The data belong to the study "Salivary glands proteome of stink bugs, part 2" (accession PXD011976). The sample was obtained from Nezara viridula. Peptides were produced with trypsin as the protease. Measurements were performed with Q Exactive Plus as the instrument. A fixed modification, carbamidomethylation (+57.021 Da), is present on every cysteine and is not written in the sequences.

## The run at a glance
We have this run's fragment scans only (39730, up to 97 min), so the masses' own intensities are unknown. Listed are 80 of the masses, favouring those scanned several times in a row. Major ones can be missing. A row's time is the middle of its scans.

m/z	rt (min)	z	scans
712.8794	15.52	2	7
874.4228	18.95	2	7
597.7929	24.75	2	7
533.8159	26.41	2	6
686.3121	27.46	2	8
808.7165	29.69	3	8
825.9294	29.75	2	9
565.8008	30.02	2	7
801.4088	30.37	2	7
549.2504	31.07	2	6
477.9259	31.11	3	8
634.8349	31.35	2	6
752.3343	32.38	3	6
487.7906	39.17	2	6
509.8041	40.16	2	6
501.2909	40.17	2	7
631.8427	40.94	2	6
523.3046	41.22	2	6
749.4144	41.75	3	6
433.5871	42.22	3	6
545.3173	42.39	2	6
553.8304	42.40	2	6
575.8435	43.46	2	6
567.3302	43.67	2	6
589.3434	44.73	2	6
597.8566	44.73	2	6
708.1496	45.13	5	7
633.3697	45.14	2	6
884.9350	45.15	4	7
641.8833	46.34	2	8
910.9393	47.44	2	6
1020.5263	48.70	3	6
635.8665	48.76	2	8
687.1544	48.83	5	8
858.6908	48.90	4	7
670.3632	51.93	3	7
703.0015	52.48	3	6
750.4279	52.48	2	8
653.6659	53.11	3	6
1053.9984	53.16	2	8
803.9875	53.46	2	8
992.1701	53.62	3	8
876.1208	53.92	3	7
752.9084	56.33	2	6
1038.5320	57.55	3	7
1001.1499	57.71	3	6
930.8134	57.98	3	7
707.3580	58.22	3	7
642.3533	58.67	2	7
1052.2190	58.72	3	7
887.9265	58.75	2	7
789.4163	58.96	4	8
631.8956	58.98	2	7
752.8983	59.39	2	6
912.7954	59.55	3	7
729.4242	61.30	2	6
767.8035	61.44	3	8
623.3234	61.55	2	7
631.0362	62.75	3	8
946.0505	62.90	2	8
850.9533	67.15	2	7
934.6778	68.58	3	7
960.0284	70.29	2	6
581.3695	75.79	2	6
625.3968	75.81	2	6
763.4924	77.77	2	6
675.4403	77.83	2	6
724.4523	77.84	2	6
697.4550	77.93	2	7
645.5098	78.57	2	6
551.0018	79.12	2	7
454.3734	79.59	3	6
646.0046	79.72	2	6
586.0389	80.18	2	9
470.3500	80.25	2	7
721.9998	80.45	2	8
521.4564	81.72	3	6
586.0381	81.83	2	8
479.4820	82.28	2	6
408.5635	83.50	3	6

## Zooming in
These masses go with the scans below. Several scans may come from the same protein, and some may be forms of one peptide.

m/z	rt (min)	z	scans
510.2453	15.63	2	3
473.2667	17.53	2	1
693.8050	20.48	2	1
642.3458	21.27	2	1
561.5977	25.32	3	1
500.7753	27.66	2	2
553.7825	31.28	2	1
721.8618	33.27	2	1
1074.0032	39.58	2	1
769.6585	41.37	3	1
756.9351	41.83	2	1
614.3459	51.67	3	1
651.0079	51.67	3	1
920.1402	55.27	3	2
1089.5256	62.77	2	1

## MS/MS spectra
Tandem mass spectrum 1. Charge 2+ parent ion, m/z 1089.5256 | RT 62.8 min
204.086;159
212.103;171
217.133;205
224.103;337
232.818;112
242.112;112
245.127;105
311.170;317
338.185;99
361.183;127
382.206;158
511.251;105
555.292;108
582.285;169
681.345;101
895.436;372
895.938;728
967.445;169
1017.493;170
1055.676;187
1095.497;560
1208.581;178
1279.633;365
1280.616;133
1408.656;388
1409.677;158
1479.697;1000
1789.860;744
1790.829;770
Peptide matches:
- GSPFPNVAEAIQEELEEYR [high, 99%]
Ion assignments: 338.185: y2+ | 967.445: y7+ | 1095.497: y8+ | 1208.581: y9+ | 1279.633: y10+ | 1408.656: y11+ | 1479.697: y12+ | 1789.860: y15+ | 895.436: y15++ | 1017.493: y17++ | 242.112: b3+ | 224.103: b3-H2O+ | 681.345: b7-H2O+ | 212.103: internal PN | 217.133: internal PF-CO | 245.127: internal PF | 311.170: internal PNV | 382.206: internal PNVA | 511.251: internal PNVAE | 555.292: internal PFPNV | 582.285: internal PNVAEA | 895.938: y15++ 13C

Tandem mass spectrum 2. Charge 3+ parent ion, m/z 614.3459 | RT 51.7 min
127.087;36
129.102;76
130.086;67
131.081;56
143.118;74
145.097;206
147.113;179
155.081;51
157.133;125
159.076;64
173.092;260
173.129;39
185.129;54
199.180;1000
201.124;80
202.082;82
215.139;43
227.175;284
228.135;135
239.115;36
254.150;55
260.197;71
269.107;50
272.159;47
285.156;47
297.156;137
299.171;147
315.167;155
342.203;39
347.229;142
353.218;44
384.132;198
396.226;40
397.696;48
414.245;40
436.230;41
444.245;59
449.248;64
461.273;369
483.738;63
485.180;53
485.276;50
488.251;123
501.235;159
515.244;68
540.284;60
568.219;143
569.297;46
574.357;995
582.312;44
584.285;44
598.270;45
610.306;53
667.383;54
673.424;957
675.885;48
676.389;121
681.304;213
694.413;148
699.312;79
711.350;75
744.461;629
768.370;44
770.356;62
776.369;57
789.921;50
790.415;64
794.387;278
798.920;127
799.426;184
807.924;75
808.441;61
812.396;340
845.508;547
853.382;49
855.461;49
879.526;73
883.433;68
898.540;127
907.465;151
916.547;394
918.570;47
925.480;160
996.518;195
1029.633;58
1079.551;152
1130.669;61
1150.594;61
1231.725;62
Peptide matches:
- LIDMHTTIATAVLNSIK [high, 99%]
Ion assignments: 147.113: y1+ | 260.197: y2+ | 347.229: y3+ | 461.273: y4+ | 574.357: y5+ | 673.424: y6+ | 744.461: y7+ | 845.508: y8+ | 916.547: y9+ | 1029.633: y10+ | 1130.669: y11+ | 1231.725: y12+ | 807.924: y15++ | 227.175: b2+ | 342.203: b3+ | 610.306: b5+ | 711.350: b6+ | 812.396: b7+ | 925.480: b8+ | 996.518: b9+ | 129.102: y1-H2O+ | 130.086: y1-NH3+ | 444.245: y4-NH3+ | 898.540: y9-H2O+ | 675.885: y13-H2O++ | 676.389: y13-NH3++ | 798.920: y15-H2O++ | 855.461: y16-H2O++ | 794.387: b7-H2O+ | 397.696: b7-H2O++ | 907.465: b8-H2O+ | 1079.551: b10-H2O+ | 540.284: b10-H2O++ | 1150.594: b11-H2O+ | 199.180: a2+ | 145.097: internal AT-CO | 155.081: internal AT-H2O | 157.133: internal IA-CO | 173.092: internal AT | 173.129: internal SI-CO | 185.129: internal IA | 201.124: internal SI | 202.082: internal NS | 215.139: internal TI | 228.135: internal LN | 239.115: internal HT | 254.150: internal TAV-H2O | 269.107: internal MH | 272.159: internal TAV | 297.156: internal LNS-H2O | 315.167: internal LNS | 384.132: internal DMH | 485.180: internal DMHT | 799.426: y15-H2O++ 13C

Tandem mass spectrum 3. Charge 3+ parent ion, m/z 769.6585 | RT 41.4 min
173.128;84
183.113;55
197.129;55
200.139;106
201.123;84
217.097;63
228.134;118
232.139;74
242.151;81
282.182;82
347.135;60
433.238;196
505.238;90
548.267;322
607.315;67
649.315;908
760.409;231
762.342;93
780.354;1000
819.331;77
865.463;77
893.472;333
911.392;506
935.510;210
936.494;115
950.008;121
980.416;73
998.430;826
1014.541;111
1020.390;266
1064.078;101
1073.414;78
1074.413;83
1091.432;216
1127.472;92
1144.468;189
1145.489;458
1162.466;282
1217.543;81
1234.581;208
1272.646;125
Peptide matches:
- ASMGLDNESDAAFSMMTDNTAK [fairly high, 90%]
Ion assignments: 433.238: y4+ | 548.267: y5+ | 649.315: y6+ | 780.354: y7+ | 911.392: y8+ | 998.430: y9+ | 1145.489: y10+ | 347.135: b4+ | 1020.390: b10+ | 1091.432: b11+ | 1162.466: b12+ | 200.139: y2-H2O+ | 201.123: y2-NH3+ | 762.342: y7-H2O+ | 980.416: y9-H2O+ | 1127.472: y10-H2O+ | 1073.414: b11-H2O+ | 1074.413: b11-NH3+ | 1144.468: b12-H2O+

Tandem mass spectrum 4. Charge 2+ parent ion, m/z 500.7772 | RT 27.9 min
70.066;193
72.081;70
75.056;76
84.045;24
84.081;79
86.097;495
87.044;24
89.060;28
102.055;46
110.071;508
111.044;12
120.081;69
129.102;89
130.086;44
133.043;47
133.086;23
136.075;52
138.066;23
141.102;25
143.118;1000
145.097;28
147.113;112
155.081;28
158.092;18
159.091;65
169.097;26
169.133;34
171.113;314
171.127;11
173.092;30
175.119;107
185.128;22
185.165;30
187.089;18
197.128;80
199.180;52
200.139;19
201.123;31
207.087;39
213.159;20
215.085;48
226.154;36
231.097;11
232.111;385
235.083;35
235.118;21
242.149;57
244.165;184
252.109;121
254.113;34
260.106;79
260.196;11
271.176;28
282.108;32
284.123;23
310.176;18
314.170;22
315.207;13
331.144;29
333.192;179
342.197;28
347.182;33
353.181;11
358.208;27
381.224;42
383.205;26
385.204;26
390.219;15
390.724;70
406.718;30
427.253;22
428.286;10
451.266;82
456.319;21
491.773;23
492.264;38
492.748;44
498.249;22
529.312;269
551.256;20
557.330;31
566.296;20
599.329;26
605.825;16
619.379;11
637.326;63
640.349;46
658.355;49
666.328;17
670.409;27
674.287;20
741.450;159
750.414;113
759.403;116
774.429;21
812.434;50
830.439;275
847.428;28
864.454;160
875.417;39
Peptide matches:
- GIATEPVWK [high, 99%]
Ion assignments: 147.113: y1+ | 333.192: y2+ | 529.312: y4+ | 658.355: y5+ | 759.403: y6+ | 830.439: y7+ | 171.113: b2+ | 242.149: b3+ | 129.102: y1-H2O+ | 130.086: y1-NH3+ | 640.349: y5-H2O+ | 812.434: y7-H2O+ | 406.718: y7-H2O++ | 143.118: a2+ | 491.773: p-H2O++ | 492.264: p-NH3++ | 145.097: internal AT-CO | 155.081: internal AT-H2O | 169.133: internal PV-CO | 173.092: internal AT | 185.128: internal IA | 197.128: internal PV | 231.097: internal TE | 383.205: internal PVW | 70.066: imm(P) | 72.081: imm(V) | 84.045: imm(E-H2O) | 84.081: imm(K-NH3) | 86.097: imm(L/I) | 102.055: imm(E) | 159.091: imm(W)
Further peaks fit a co-eluting peptide: HNLADYLR, charge 2, m/z 501.26; its peaks: 175.119: y1+ | 252.109: b2+ | 451.266: y3+ | 551.256: b5+ | 566.296: y4+ | 637.326: y5+ | 750.414: y6+ | 864.454: y7+

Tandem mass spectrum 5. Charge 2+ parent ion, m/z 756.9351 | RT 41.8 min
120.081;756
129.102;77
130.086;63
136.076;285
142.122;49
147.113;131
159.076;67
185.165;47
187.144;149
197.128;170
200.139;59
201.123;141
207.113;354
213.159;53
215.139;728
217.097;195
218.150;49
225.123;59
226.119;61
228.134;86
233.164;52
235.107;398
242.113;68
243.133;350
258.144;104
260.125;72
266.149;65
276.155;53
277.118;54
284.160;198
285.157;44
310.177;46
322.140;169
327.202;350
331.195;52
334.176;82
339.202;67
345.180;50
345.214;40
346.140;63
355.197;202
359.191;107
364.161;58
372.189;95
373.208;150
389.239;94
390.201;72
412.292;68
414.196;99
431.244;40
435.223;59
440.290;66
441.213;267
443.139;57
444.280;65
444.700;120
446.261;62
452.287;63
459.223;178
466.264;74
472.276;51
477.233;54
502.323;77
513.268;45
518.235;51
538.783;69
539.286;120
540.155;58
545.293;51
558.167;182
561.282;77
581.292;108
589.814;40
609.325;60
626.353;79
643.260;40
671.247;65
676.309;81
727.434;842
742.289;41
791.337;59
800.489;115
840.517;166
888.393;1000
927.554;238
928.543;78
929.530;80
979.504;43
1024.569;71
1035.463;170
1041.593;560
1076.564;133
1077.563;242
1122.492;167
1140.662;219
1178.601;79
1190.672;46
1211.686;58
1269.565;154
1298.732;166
Peptide matches:
- LTSAVNSLPQLLEK [high, 99%]
Ion assignments: 147.113: y1+ | 276.155: y2+ | 389.239: y3+ | 502.323: y4+ | 727.434: y6+ | 840.517: y7+ | 927.554: y8+ | 1041.593: y9+ | 1140.662: y10+ | 1298.732: y12+ | 215.139: b2+ | 373.208: b4+ | 472.276: b5+ | 129.102: y1-H2O+ | 130.086: y1-NH3+ | 258.144: y2-H2O+ | 1024.569: y9-NH3+ | 197.128: b2-H2O+ | 284.160: b3-H2O+ | 355.197: b4-H2O+ | 187.144: a2+ | 345.214: a4+ | 444.280: a5+ | 242.113: internal TSA-H2O | 260.125: internal TSA | 285.157: internal AVN | 339.202: internal LPQ | 359.191: internal TSAV | 372.189: internal SAVN | 452.287: internal LPQL
Further peaks fit a co-eluting peptide: EIFSFPDDDDIAK, charge 2, m/z 756.35; its peaks: 218.150: y2+ | 243.133: b2+ | 390.201: b3+ | 446.261: y4+ | 477.233: b4+ | 791.337: y7+ | 888.393: y8+ | 1035.463: y9+ | 1122.492: y10+ | 1269.565: y11+

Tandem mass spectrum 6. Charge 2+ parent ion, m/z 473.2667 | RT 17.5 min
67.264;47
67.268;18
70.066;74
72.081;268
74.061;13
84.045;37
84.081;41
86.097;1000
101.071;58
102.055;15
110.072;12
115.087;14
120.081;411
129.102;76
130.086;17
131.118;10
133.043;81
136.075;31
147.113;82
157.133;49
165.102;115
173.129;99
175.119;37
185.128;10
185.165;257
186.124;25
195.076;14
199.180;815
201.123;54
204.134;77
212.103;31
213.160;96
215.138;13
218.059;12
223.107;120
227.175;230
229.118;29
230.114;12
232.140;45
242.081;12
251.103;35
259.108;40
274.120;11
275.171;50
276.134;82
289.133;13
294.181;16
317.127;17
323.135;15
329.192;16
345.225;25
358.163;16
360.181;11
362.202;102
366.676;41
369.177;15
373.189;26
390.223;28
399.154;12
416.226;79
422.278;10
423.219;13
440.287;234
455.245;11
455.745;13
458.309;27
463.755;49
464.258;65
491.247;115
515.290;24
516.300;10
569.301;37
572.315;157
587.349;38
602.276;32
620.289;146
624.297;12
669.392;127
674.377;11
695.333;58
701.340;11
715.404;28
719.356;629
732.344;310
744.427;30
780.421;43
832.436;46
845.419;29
Peptide matches:
- LIVEESAGK [high, 99%]
Ion assignments: 147.113: y1+ | 204.134: y2+ | 275.171: y3+ | 362.202: y4+ | 491.247: y5+ | 620.289: y6+ | 719.356: y7+ | 360.181: y7++ | 832.436: y8+ | 227.175: b2+ | 129.102: y1-H2O+ | 130.086: y1-NH3+ | 186.124: y2-H2O+ | 602.276: y6-H2O+ | 701.340: y7-H2O+ | 199.180: a2+ | 464.258: p-H2O++ | 185.165: internal IV-CO | 201.123: internal VE-CO | 213.160: internal IV | 229.118: internal VE | 358.163: internal VEE | 72.081: imm(V) | 84.045: imm(E-H2O) | 84.081: imm(K-NH3) | 86.097: imm(L/I) | 102.055: imm(E)

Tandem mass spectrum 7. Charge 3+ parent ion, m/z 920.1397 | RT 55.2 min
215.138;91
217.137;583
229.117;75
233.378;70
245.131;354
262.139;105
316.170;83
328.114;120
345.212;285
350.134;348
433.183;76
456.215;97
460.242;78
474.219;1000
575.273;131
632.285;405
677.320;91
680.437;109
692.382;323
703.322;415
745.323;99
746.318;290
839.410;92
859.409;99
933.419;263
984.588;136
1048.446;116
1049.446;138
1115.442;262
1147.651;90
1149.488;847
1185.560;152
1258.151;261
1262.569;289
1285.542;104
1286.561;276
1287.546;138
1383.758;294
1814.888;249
Peptide matches:
- IMAGTTLEKPLLDILTDTEAGTPDDK [fairly high, 90%]
Ion assignments: 262.139: y2+ | 474.219: y4+ | 575.273: y5+ | 632.285: y6+ | 703.322: y7+ | 933.419: y9+ | 1048.446: y10+ | 1149.488: y11+ | 1262.569: y12+ | 245.131: b2+ | 316.170: b3+ | 1383.758: b13+ | 692.382: b13++ | 456.215: y4-H2O+ | 217.137: a2+ | 215.138: internal TL | 229.117: internal LD | 328.114: internal PDD | 1049.446: y10+ 13C

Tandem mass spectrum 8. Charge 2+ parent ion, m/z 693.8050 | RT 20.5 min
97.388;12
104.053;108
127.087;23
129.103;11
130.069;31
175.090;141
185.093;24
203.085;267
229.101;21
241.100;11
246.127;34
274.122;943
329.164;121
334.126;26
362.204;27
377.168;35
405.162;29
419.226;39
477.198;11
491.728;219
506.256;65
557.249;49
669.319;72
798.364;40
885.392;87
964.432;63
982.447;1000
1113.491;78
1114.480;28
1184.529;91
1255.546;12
Peptide matches:
- MAAMPSEYSGGGTK [high, 99%]
Ion assignments: 362.204: y4+ | 419.226: y5+ | 506.256: y6+ | 669.319: y7+ | 798.364: y8+ | 885.392: y9+ | 982.447: y10+ | 491.728: y10++ | 1113.491: y11+ | 557.249: y11++ | 1184.529: y12+ | 203.085: b2+ | 274.122: b3+ | 405.162: b4+ | 129.103: y1-H2O+ | 964.432: y10-H2O+ | 175.090: a2+ | 246.127: a3+ | 377.168: a4+ | 185.093: internal PS | 229.101: internal MP | 477.198: internal PSEY | 104.053: imm(M)

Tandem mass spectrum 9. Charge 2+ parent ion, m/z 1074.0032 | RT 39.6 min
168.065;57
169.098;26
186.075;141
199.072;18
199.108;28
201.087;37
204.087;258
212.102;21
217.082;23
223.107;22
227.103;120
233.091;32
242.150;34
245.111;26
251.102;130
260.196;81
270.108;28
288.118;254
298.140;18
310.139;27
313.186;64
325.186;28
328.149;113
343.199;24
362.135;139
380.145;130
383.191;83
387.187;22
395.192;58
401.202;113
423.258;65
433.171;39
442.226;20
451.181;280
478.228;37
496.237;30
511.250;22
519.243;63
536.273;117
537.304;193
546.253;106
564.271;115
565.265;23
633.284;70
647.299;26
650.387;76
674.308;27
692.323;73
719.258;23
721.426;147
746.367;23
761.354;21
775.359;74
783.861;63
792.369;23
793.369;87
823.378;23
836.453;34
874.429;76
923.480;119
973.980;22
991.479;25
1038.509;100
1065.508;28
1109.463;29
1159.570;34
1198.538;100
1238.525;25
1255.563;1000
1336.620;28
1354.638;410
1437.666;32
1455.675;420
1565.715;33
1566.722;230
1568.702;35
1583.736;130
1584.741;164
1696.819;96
Peptide matches:
- YSEALQTVGCDSDALNYIK [high, 99%]
Ion assignments: 260.196: y2+ | 423.258: y3+ | 537.304: y4+ | 650.387: y5+ | 721.426: y6+ | 836.453: y7+ | 923.480: y8+ | 1038.509: y9+ | 1198.538: y10+ | 1255.563: y11+ | 1354.638: y12+ | 1455.675: y13+ | 1583.736: y14+ | 792.369: y14++ | 1696.819: y15+ | 251.102: b2+ | 380.145: b3+ | 451.181: b4+ | 564.271: b5+ | 692.323: b6+ | 793.369: b7+ | 511.250: y9-NH3++ | 1238.525: y11-NH3+ | 1336.620: y12-H2O+ | 1437.666: y13-H2O+ | 1565.715: y14-H2O+ | 1566.722: y14-NH3+ | 783.861: y14-NH3++ | 233.091: b2-H2O+ | 362.135: b3-H2O+ | 433.171: b4-H2O+ | 546.253: b5-H2O+ | 674.308: b6-H2O+ | 775.359: b7-H2O+ | 874.429: b8-H2O+ | 223.107: a2+ | 536.273: a5+ | 199.072: internal SE-H2O | 201.087: internal EA | 217.082: internal SE | 242.150: internal LQ | 270.108: internal SEA-H2O | 288.118: internal SEA | 313.186: internal ALQ | 325.186: internal LQT-H2O | 343.199: internal LQT | 387.187: internal SDAL | 401.202: internal SEAL | 442.226: internal EALQ | 1584.741: y14+ 13C

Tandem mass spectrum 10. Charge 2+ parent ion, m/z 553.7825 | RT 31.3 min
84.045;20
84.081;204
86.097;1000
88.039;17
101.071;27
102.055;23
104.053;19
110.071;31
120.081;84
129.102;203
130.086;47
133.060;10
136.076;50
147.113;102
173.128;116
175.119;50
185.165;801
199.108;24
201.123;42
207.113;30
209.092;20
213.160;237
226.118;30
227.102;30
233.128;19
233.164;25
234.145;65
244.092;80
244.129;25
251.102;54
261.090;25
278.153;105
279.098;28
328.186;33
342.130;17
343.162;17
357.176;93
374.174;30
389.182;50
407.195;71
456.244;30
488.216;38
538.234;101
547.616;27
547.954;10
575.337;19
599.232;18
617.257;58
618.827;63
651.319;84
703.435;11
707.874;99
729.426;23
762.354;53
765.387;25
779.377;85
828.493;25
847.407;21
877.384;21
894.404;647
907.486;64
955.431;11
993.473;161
Peptide matches:
- IVDQLMEMK [high, 99%]
Ion assignments: 147.113: y1+ | 278.153: y2+ | 407.195: y3+ | 538.234: y4+ | 651.319: y5+ | 779.377: y6+ | 894.404: y7+ | 993.473: y8+ | 213.160: b2+ | 328.186: b3+ | 456.244: b4+ | 129.102: y1-H2O+ | 130.086: y1-NH3+ | 389.182: y3-H2O+ | 762.354: y6-NH3+ | 877.384: y7-NH3+ | 185.165: a2+ | 244.092: internal DQ | 261.090: internal ME | 343.162: internal VDQ | 357.176: internal DQL | 374.174: internal LME | 488.216: internal DQLM | 84.045: imm(E-H2O) | 84.081: imm(K-NH3) | 86.097: imm(L/I) | 88.039: imm(D) | 101.071: imm(Q) | 102.055: imm(E) | 104.053: imm(M)

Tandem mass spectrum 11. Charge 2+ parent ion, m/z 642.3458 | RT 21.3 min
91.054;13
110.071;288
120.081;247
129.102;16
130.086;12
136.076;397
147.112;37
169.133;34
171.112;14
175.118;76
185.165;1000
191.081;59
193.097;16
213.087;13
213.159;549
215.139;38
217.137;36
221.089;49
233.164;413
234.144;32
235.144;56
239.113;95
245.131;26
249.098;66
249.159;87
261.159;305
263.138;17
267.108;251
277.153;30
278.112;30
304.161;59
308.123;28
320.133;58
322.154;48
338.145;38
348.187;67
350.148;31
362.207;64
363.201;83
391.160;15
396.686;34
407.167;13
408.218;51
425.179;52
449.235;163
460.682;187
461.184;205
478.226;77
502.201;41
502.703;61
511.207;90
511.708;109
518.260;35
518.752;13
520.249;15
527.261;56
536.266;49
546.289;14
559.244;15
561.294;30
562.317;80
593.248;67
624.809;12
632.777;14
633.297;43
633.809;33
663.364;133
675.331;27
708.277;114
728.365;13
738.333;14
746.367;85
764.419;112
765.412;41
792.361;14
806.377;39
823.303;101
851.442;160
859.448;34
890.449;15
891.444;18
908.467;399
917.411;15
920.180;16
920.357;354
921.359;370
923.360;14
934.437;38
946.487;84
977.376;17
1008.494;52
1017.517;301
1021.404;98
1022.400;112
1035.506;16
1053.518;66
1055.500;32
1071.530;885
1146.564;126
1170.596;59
Peptide matches:
- IVYGSTTLTNSK [high, 99%]
Ion assignments: 147.112: y1+ | 234.144: y2+ | 348.187: y3+ | 449.235: y4+ | 562.317: y5+ | 663.364: y6+ | 764.419: y7+ | 851.442: y8+ | 908.467: y9+ | 1071.530: y10+ | 536.266: y10++ | 1170.596: y11+ | 213.159: b2+ | 129.102: y1-H2O+ | 130.086: y1-NH3+ | 890.449: y9-H2O+ | 891.444: y9-NH3+ | 1053.518: y10-H2O+ | 527.261: y10-H2O++ | 185.165: a2+ | 193.097: internal YG-CO | 215.139: internal TL | 221.089: internal YG | 235.144: internal VY-CO | 263.138: internal VY | 308.123: internal YGS | 136.076: imm(Y)

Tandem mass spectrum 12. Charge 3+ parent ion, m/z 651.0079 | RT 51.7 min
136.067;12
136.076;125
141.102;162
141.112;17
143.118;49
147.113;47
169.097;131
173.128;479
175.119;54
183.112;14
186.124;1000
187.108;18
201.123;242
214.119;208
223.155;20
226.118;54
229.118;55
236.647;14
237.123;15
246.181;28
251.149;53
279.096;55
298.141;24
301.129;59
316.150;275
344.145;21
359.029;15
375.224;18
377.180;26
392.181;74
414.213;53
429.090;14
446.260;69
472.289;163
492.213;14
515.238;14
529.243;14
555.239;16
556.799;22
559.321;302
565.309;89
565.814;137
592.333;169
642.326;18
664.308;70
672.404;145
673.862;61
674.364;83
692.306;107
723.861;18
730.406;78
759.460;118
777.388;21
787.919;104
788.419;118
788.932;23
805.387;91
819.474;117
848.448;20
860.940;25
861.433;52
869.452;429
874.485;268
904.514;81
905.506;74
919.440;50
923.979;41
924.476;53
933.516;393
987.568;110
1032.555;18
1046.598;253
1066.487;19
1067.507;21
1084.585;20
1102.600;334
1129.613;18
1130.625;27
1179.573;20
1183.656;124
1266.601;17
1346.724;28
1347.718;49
Peptide matches:
- NVYDIYHLNFISPLSR [high, 99%]
Ion assignments: 175.119: y1+ | 472.289: y4+ | 236.647: y4++ | 559.321: y5+ | 672.404: y6+ | 819.474: y7+ | 933.516: y8+ | 1046.598: y9+ | 1183.656: y10+ | 592.333: y10++ | 1346.724: y11+ | 673.862: y11++ | 730.406: y12++ | 787.919: y13++ | 869.452: y14++ | 214.119: b2+ | 377.180: b3+ | 492.213: b4+ | 860.940: y14-NH3++ | 186.124: a2+ | 223.155: internal HL-CO | 229.118: internal DI | 251.149: internal HL | 279.096: internal YD | 301.129: internal YH | 392.181: internal YDI | 414.213: internal IYH | 529.243: internal DIYH | 136.076: imm(Y) | 674.364: y11++ 13C | 788.419: y13++ 13C
Further peaks fit a co-eluting peptide: SLDLDSIIAEVK, charge 2, m/z 651.86; its peaks: 147.113: y1+ | 201.123: b2+ | 246.181: y2+ | 316.150: b3+ | 375.224: y3+ | 446.260: y4+ | 759.460: y7+ | 874.485: y8+ | 987.568: y9+ | 1102.600: y10+

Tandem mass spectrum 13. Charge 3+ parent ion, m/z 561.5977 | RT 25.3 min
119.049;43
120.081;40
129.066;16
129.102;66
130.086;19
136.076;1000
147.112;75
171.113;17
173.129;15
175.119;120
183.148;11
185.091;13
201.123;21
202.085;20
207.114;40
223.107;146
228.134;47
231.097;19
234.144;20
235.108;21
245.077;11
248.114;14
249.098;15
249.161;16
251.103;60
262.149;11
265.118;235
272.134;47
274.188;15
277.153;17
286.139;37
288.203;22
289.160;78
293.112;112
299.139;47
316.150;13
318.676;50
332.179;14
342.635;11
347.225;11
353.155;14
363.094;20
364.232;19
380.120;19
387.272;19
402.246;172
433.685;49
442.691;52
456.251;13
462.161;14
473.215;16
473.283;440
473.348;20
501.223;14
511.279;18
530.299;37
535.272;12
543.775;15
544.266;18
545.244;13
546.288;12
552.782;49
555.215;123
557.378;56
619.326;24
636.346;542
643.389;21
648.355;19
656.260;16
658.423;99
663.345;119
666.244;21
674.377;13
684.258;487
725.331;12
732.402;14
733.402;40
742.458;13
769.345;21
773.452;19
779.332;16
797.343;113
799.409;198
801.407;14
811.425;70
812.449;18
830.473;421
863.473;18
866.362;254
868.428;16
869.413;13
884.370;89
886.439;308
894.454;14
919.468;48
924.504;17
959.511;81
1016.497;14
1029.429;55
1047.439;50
Peptide matches:
- HQSSDEISYYAINR [high, 99%]
Ion assignments: 175.119: y1+ | 289.160: y2+ | 402.246: y3+ | 473.283: y4+ | 636.346: y5+ | 318.676: y5++ | 799.409: y6+ | 886.439: y7+ | 353.155: b3+ | 555.215: b5+ | 684.258: b6+ | 342.635: b6++ | 797.343: b7+ | 884.370: b8+ | 442.691: b8++ | 1047.439: b9+ | 272.134: y2-NH3+ | 619.326: y5-NH3+ | 868.428: y7-H2O+ | 869.413: y7-NH3+ | 248.114: b2-H2O+ | 249.098: b2-NH3+ | 666.244: b6-H2O+ | 779.332: b7-H2O+ | 866.362: b8-H2O+ | 433.685: b8-H2O++ | 1029.429: b9-H2O+ | 656.260: a6+ | 769.345: a7+ | 173.129: internal IS-CO | 201.123: internal IS | 207.114: internal YA-CO | 223.107: internal SY-CO | 228.134: internal IN | 235.108: internal YA | 245.077: internal DE | 251.103: internal SY | 136.076: imm(Y)

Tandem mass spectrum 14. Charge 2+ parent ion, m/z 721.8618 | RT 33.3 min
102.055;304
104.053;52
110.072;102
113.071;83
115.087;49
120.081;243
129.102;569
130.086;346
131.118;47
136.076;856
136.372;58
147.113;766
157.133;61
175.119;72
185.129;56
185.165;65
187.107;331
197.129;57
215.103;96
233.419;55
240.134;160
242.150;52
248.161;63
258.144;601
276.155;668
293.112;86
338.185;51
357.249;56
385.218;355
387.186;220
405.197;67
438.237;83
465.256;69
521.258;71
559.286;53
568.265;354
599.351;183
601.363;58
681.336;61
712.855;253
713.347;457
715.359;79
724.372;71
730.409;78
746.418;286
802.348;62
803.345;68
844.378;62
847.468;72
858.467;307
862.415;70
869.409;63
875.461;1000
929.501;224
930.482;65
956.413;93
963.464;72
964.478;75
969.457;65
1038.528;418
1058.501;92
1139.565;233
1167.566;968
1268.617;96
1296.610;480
Peptide matches:
- RLDTLFEYEEK [high, 99%]
Ion assignments: 147.113: y1+ | 276.155: y2+ | 405.197: y3+ | 568.265: y4+ | 844.378: y6+ | 1058.501: y8+ | 385.218: b3+ | 599.351: b5+ | 746.418: b6+ | 875.461: b7+ | 438.237: b7++ | 1038.528: b8+ | 1167.566: b9+ | 1296.610: b10+ | 129.102: y1-H2O+ | 130.086: y1-NH3+ | 258.144: y2-H2O+ | 387.186: y3-H2O+ | 847.468: a7+ | 1139.565: a9+ | 1268.617: a10+ | 712.855: p-H2O++ | 713.347: p-NH3++ | 293.112: internal EY | 102.055: imm(E) | 120.081: imm(F) | 136.076: imm(Y)

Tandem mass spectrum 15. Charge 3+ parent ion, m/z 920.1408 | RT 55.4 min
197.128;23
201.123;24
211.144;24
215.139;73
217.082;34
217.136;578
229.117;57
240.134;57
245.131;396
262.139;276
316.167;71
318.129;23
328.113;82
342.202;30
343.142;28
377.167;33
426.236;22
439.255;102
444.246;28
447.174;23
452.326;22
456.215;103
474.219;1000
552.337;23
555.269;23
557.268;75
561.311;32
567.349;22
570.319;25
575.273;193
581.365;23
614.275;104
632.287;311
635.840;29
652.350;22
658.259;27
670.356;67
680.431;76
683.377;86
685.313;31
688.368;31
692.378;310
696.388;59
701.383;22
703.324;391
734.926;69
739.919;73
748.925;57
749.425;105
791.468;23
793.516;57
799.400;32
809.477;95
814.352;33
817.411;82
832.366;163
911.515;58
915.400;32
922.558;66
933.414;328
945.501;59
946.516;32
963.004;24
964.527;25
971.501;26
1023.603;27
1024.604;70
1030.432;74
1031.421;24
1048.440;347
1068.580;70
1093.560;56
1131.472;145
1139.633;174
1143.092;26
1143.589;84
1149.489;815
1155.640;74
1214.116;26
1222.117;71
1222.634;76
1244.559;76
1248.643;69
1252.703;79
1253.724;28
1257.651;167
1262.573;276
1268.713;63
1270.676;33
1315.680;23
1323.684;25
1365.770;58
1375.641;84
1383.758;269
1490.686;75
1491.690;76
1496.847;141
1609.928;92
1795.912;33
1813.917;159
Same precursor as scan 7 and at about the same time. Shared peaks include scan 7's y4+, y5+, y6+, y7+, y9+, y10+, y11+ and y12+.
Peptide matches:
- IMAGTTLEKPLLDILTDTEAGTPDDK [high, 99%]
Ion assignments: 262.139: y2+ | 377.167: y3+ | 474.219: y4+ | 575.273: y5+ | 632.287: y6+ | 703.324: y7+ | 832.366: y8+ | 933.414: y9+ | 1048.440: y10+ | 1149.489: y11+ | 1262.573: y12+ | 1375.641: y13+ | 1490.686: y14+ | 1813.917: y17+ | 971.501: y18++ | 1222.117: y23++ | 1257.651: y24++ | 245.131: b2+ | 316.167: b3+ | 688.368: b7+ | 817.411: b8+ | 945.501: b9+ | 1155.640: b11+ | 1268.713: b12+ | 1383.758: b13+ | 692.378: b13++ | 1496.847: b14+ | 748.925: b14++ | 1609.928: b15+ | 1143.092: b22++ | 456.215: y4-H2O+ | 614.275: y6-H2O+ | 685.313: y7-H2O+ | 814.352: y8-H2O+ | 915.400: y9-H2O+ | 1030.432: y10-H2O+ | 1031.421: y10-NH3+ | 1131.472: y11-H2O+ | 1244.559: y12-H2O+ | 1795.912: y17-H2O+ | 1248.643: y24-H2O++ | 557.268: b6-H2O+ | 670.356: b7-H2O+ | 799.400: b8-H2O+ | 683.377: b13-H2O++ | 739.919: b14-H2O++ | 217.136: a2+ | 197.128: internal TL-H2O | 201.123: internal LD-CO | 211.144: internal PL | 215.139: internal TL | 217.082: internal TD | 229.117: internal LD | 318.129: internal TDT | 328.113: internal PDD | 342.202: internal LLD | 439.255: internal PLLD | 447.174: internal TDTE | 452.326: internal KPLL | 552.337: internal PLLDI | 1491.690: y14+ 13C

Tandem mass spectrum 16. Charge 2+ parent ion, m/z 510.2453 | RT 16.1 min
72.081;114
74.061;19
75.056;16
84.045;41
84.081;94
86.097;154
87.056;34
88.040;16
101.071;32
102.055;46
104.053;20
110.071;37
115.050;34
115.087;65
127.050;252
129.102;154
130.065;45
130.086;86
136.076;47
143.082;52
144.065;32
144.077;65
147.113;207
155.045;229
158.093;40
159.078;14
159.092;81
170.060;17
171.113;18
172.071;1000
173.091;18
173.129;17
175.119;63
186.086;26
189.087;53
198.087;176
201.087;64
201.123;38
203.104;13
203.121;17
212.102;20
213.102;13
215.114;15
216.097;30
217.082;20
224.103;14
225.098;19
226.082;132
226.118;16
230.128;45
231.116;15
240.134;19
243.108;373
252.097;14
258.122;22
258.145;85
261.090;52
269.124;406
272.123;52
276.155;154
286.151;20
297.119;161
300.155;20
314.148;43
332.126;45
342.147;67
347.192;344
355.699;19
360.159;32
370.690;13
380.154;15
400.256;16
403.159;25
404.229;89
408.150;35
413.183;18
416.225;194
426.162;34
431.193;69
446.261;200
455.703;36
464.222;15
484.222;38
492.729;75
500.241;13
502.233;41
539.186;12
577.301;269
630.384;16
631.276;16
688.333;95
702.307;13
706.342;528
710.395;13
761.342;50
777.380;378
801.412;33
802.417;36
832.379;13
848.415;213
Peptide matches:
- GNAAEMVAEK [high, 99%]
Ion assignments: 147.113: y1+ | 276.155: y2+ | 347.192: y3+ | 446.261: y4+ | 577.301: y5+ | 706.342: y6+ | 777.380: y7+ | 848.415: y8+ | 172.071: b2+ | 243.108: b3+ | 314.148: b4+ | 129.102: y1-H2O+ | 130.086: y1-NH3+ | 258.145: y2-H2O+ | 688.333: y6-H2O+ | 155.045: b2-NH3+ | 225.098: b3-H2O+ | 226.082: b3-NH3+ | 297.119: b4-NH3+ | 426.162: b5-NH3+ | 144.077: a2+ | 215.114: a3+ | 286.151: a4+ | 115.087: internal AA-CO | 143.082: internal AA | 158.093: internal NA-CO | 171.113: internal VA | 173.091: internal AE-CO | 186.086: internal NA | 201.087: internal AE | 203.121: internal MV-CO | 231.116: internal MV | 261.090: internal EM | 272.123: internal AAE | 300.155: internal VAE | 332.126: internal AEM | 342.147: internal EMV-H2O | 360.159: internal EMV | 431.193: internal AEMV | 72.081: imm(V) | 84.045: imm(E-H2O) | 84.081: imm(K-NH3) | 87.056: imm(N) | 102.055: imm(E) | 104.053: imm(M)

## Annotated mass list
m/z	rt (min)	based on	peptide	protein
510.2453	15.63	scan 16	GNAAEMVAEK	Protein sly1 homolog (A0A9P0HSJ0)
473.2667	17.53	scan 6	LIVEESAGK	Protein sly1 homolog (A0A9P0HSJ0)
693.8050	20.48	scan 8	MAAMPSEYSGGGTK	Protein sly1 homolog (A0A9P0HSJ0)
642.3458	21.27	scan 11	IVYGSTTLTNSK	Protein sly1 homolog (A0A9P0HSJ0)
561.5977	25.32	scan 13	HQSSDEISYYAINR	Protein sly1 homolog (A0A9P0HSJ0)
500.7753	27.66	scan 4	GIATEPVWK	Protein sly1 homolog (A0A9P0HSJ0)
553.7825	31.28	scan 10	IVDQLMEMK	Protein sly1 homolog (A0A9P0HSJ0)
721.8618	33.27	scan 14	RLDTLFEYEEK	Protein sly1 homolog (A0A9P0HSJ0)
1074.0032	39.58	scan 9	YSEALQTVGCDSDALNYIK	Protein sly1 homolog (A0A9P0HSJ0)
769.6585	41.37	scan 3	ASMGLDNESDAAFSMMTDNTAK	Protein sly1 homolog (A0A9P0HSJ0)
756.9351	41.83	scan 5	LTSAVNSLPQLLEK	Protein sly1 homolog (A0A9P0HSJ0)
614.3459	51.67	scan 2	LIDMHTTIATAVLNSIK	Protein sly1 homolog (A0A9P0HSJ0)
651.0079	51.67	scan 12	NVYDIYHLNFISPLSR	Protein sly1 homolog (A0A9P0HSJ0)
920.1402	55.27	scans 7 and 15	IMAGTTLEKPLLDILTDTEAGTPDDK	Protein sly1 homolog (A0A9P0HSJ0)
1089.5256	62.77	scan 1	GSPFPNVAEAIQEELEEYR	Protein sly1 homolog (A0A9P0HSJ0)

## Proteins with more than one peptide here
- Scans 1, 2, 3, 4, 5, 6, 7, 8, 9, 10, 11, 12, 13, 14, 15 and 16: 15 peptides of Protein sly1 homolog (NEZAVI_LOCUS15870, A0A9P0HSJ0). These scans cover residues 25-33, 98-113, 154-167, 204-213, 281-289, 316-334, 345-380, 383-399, 402-438, 460-478, 486-499, 534-542 and 604-615 of its 629 residues.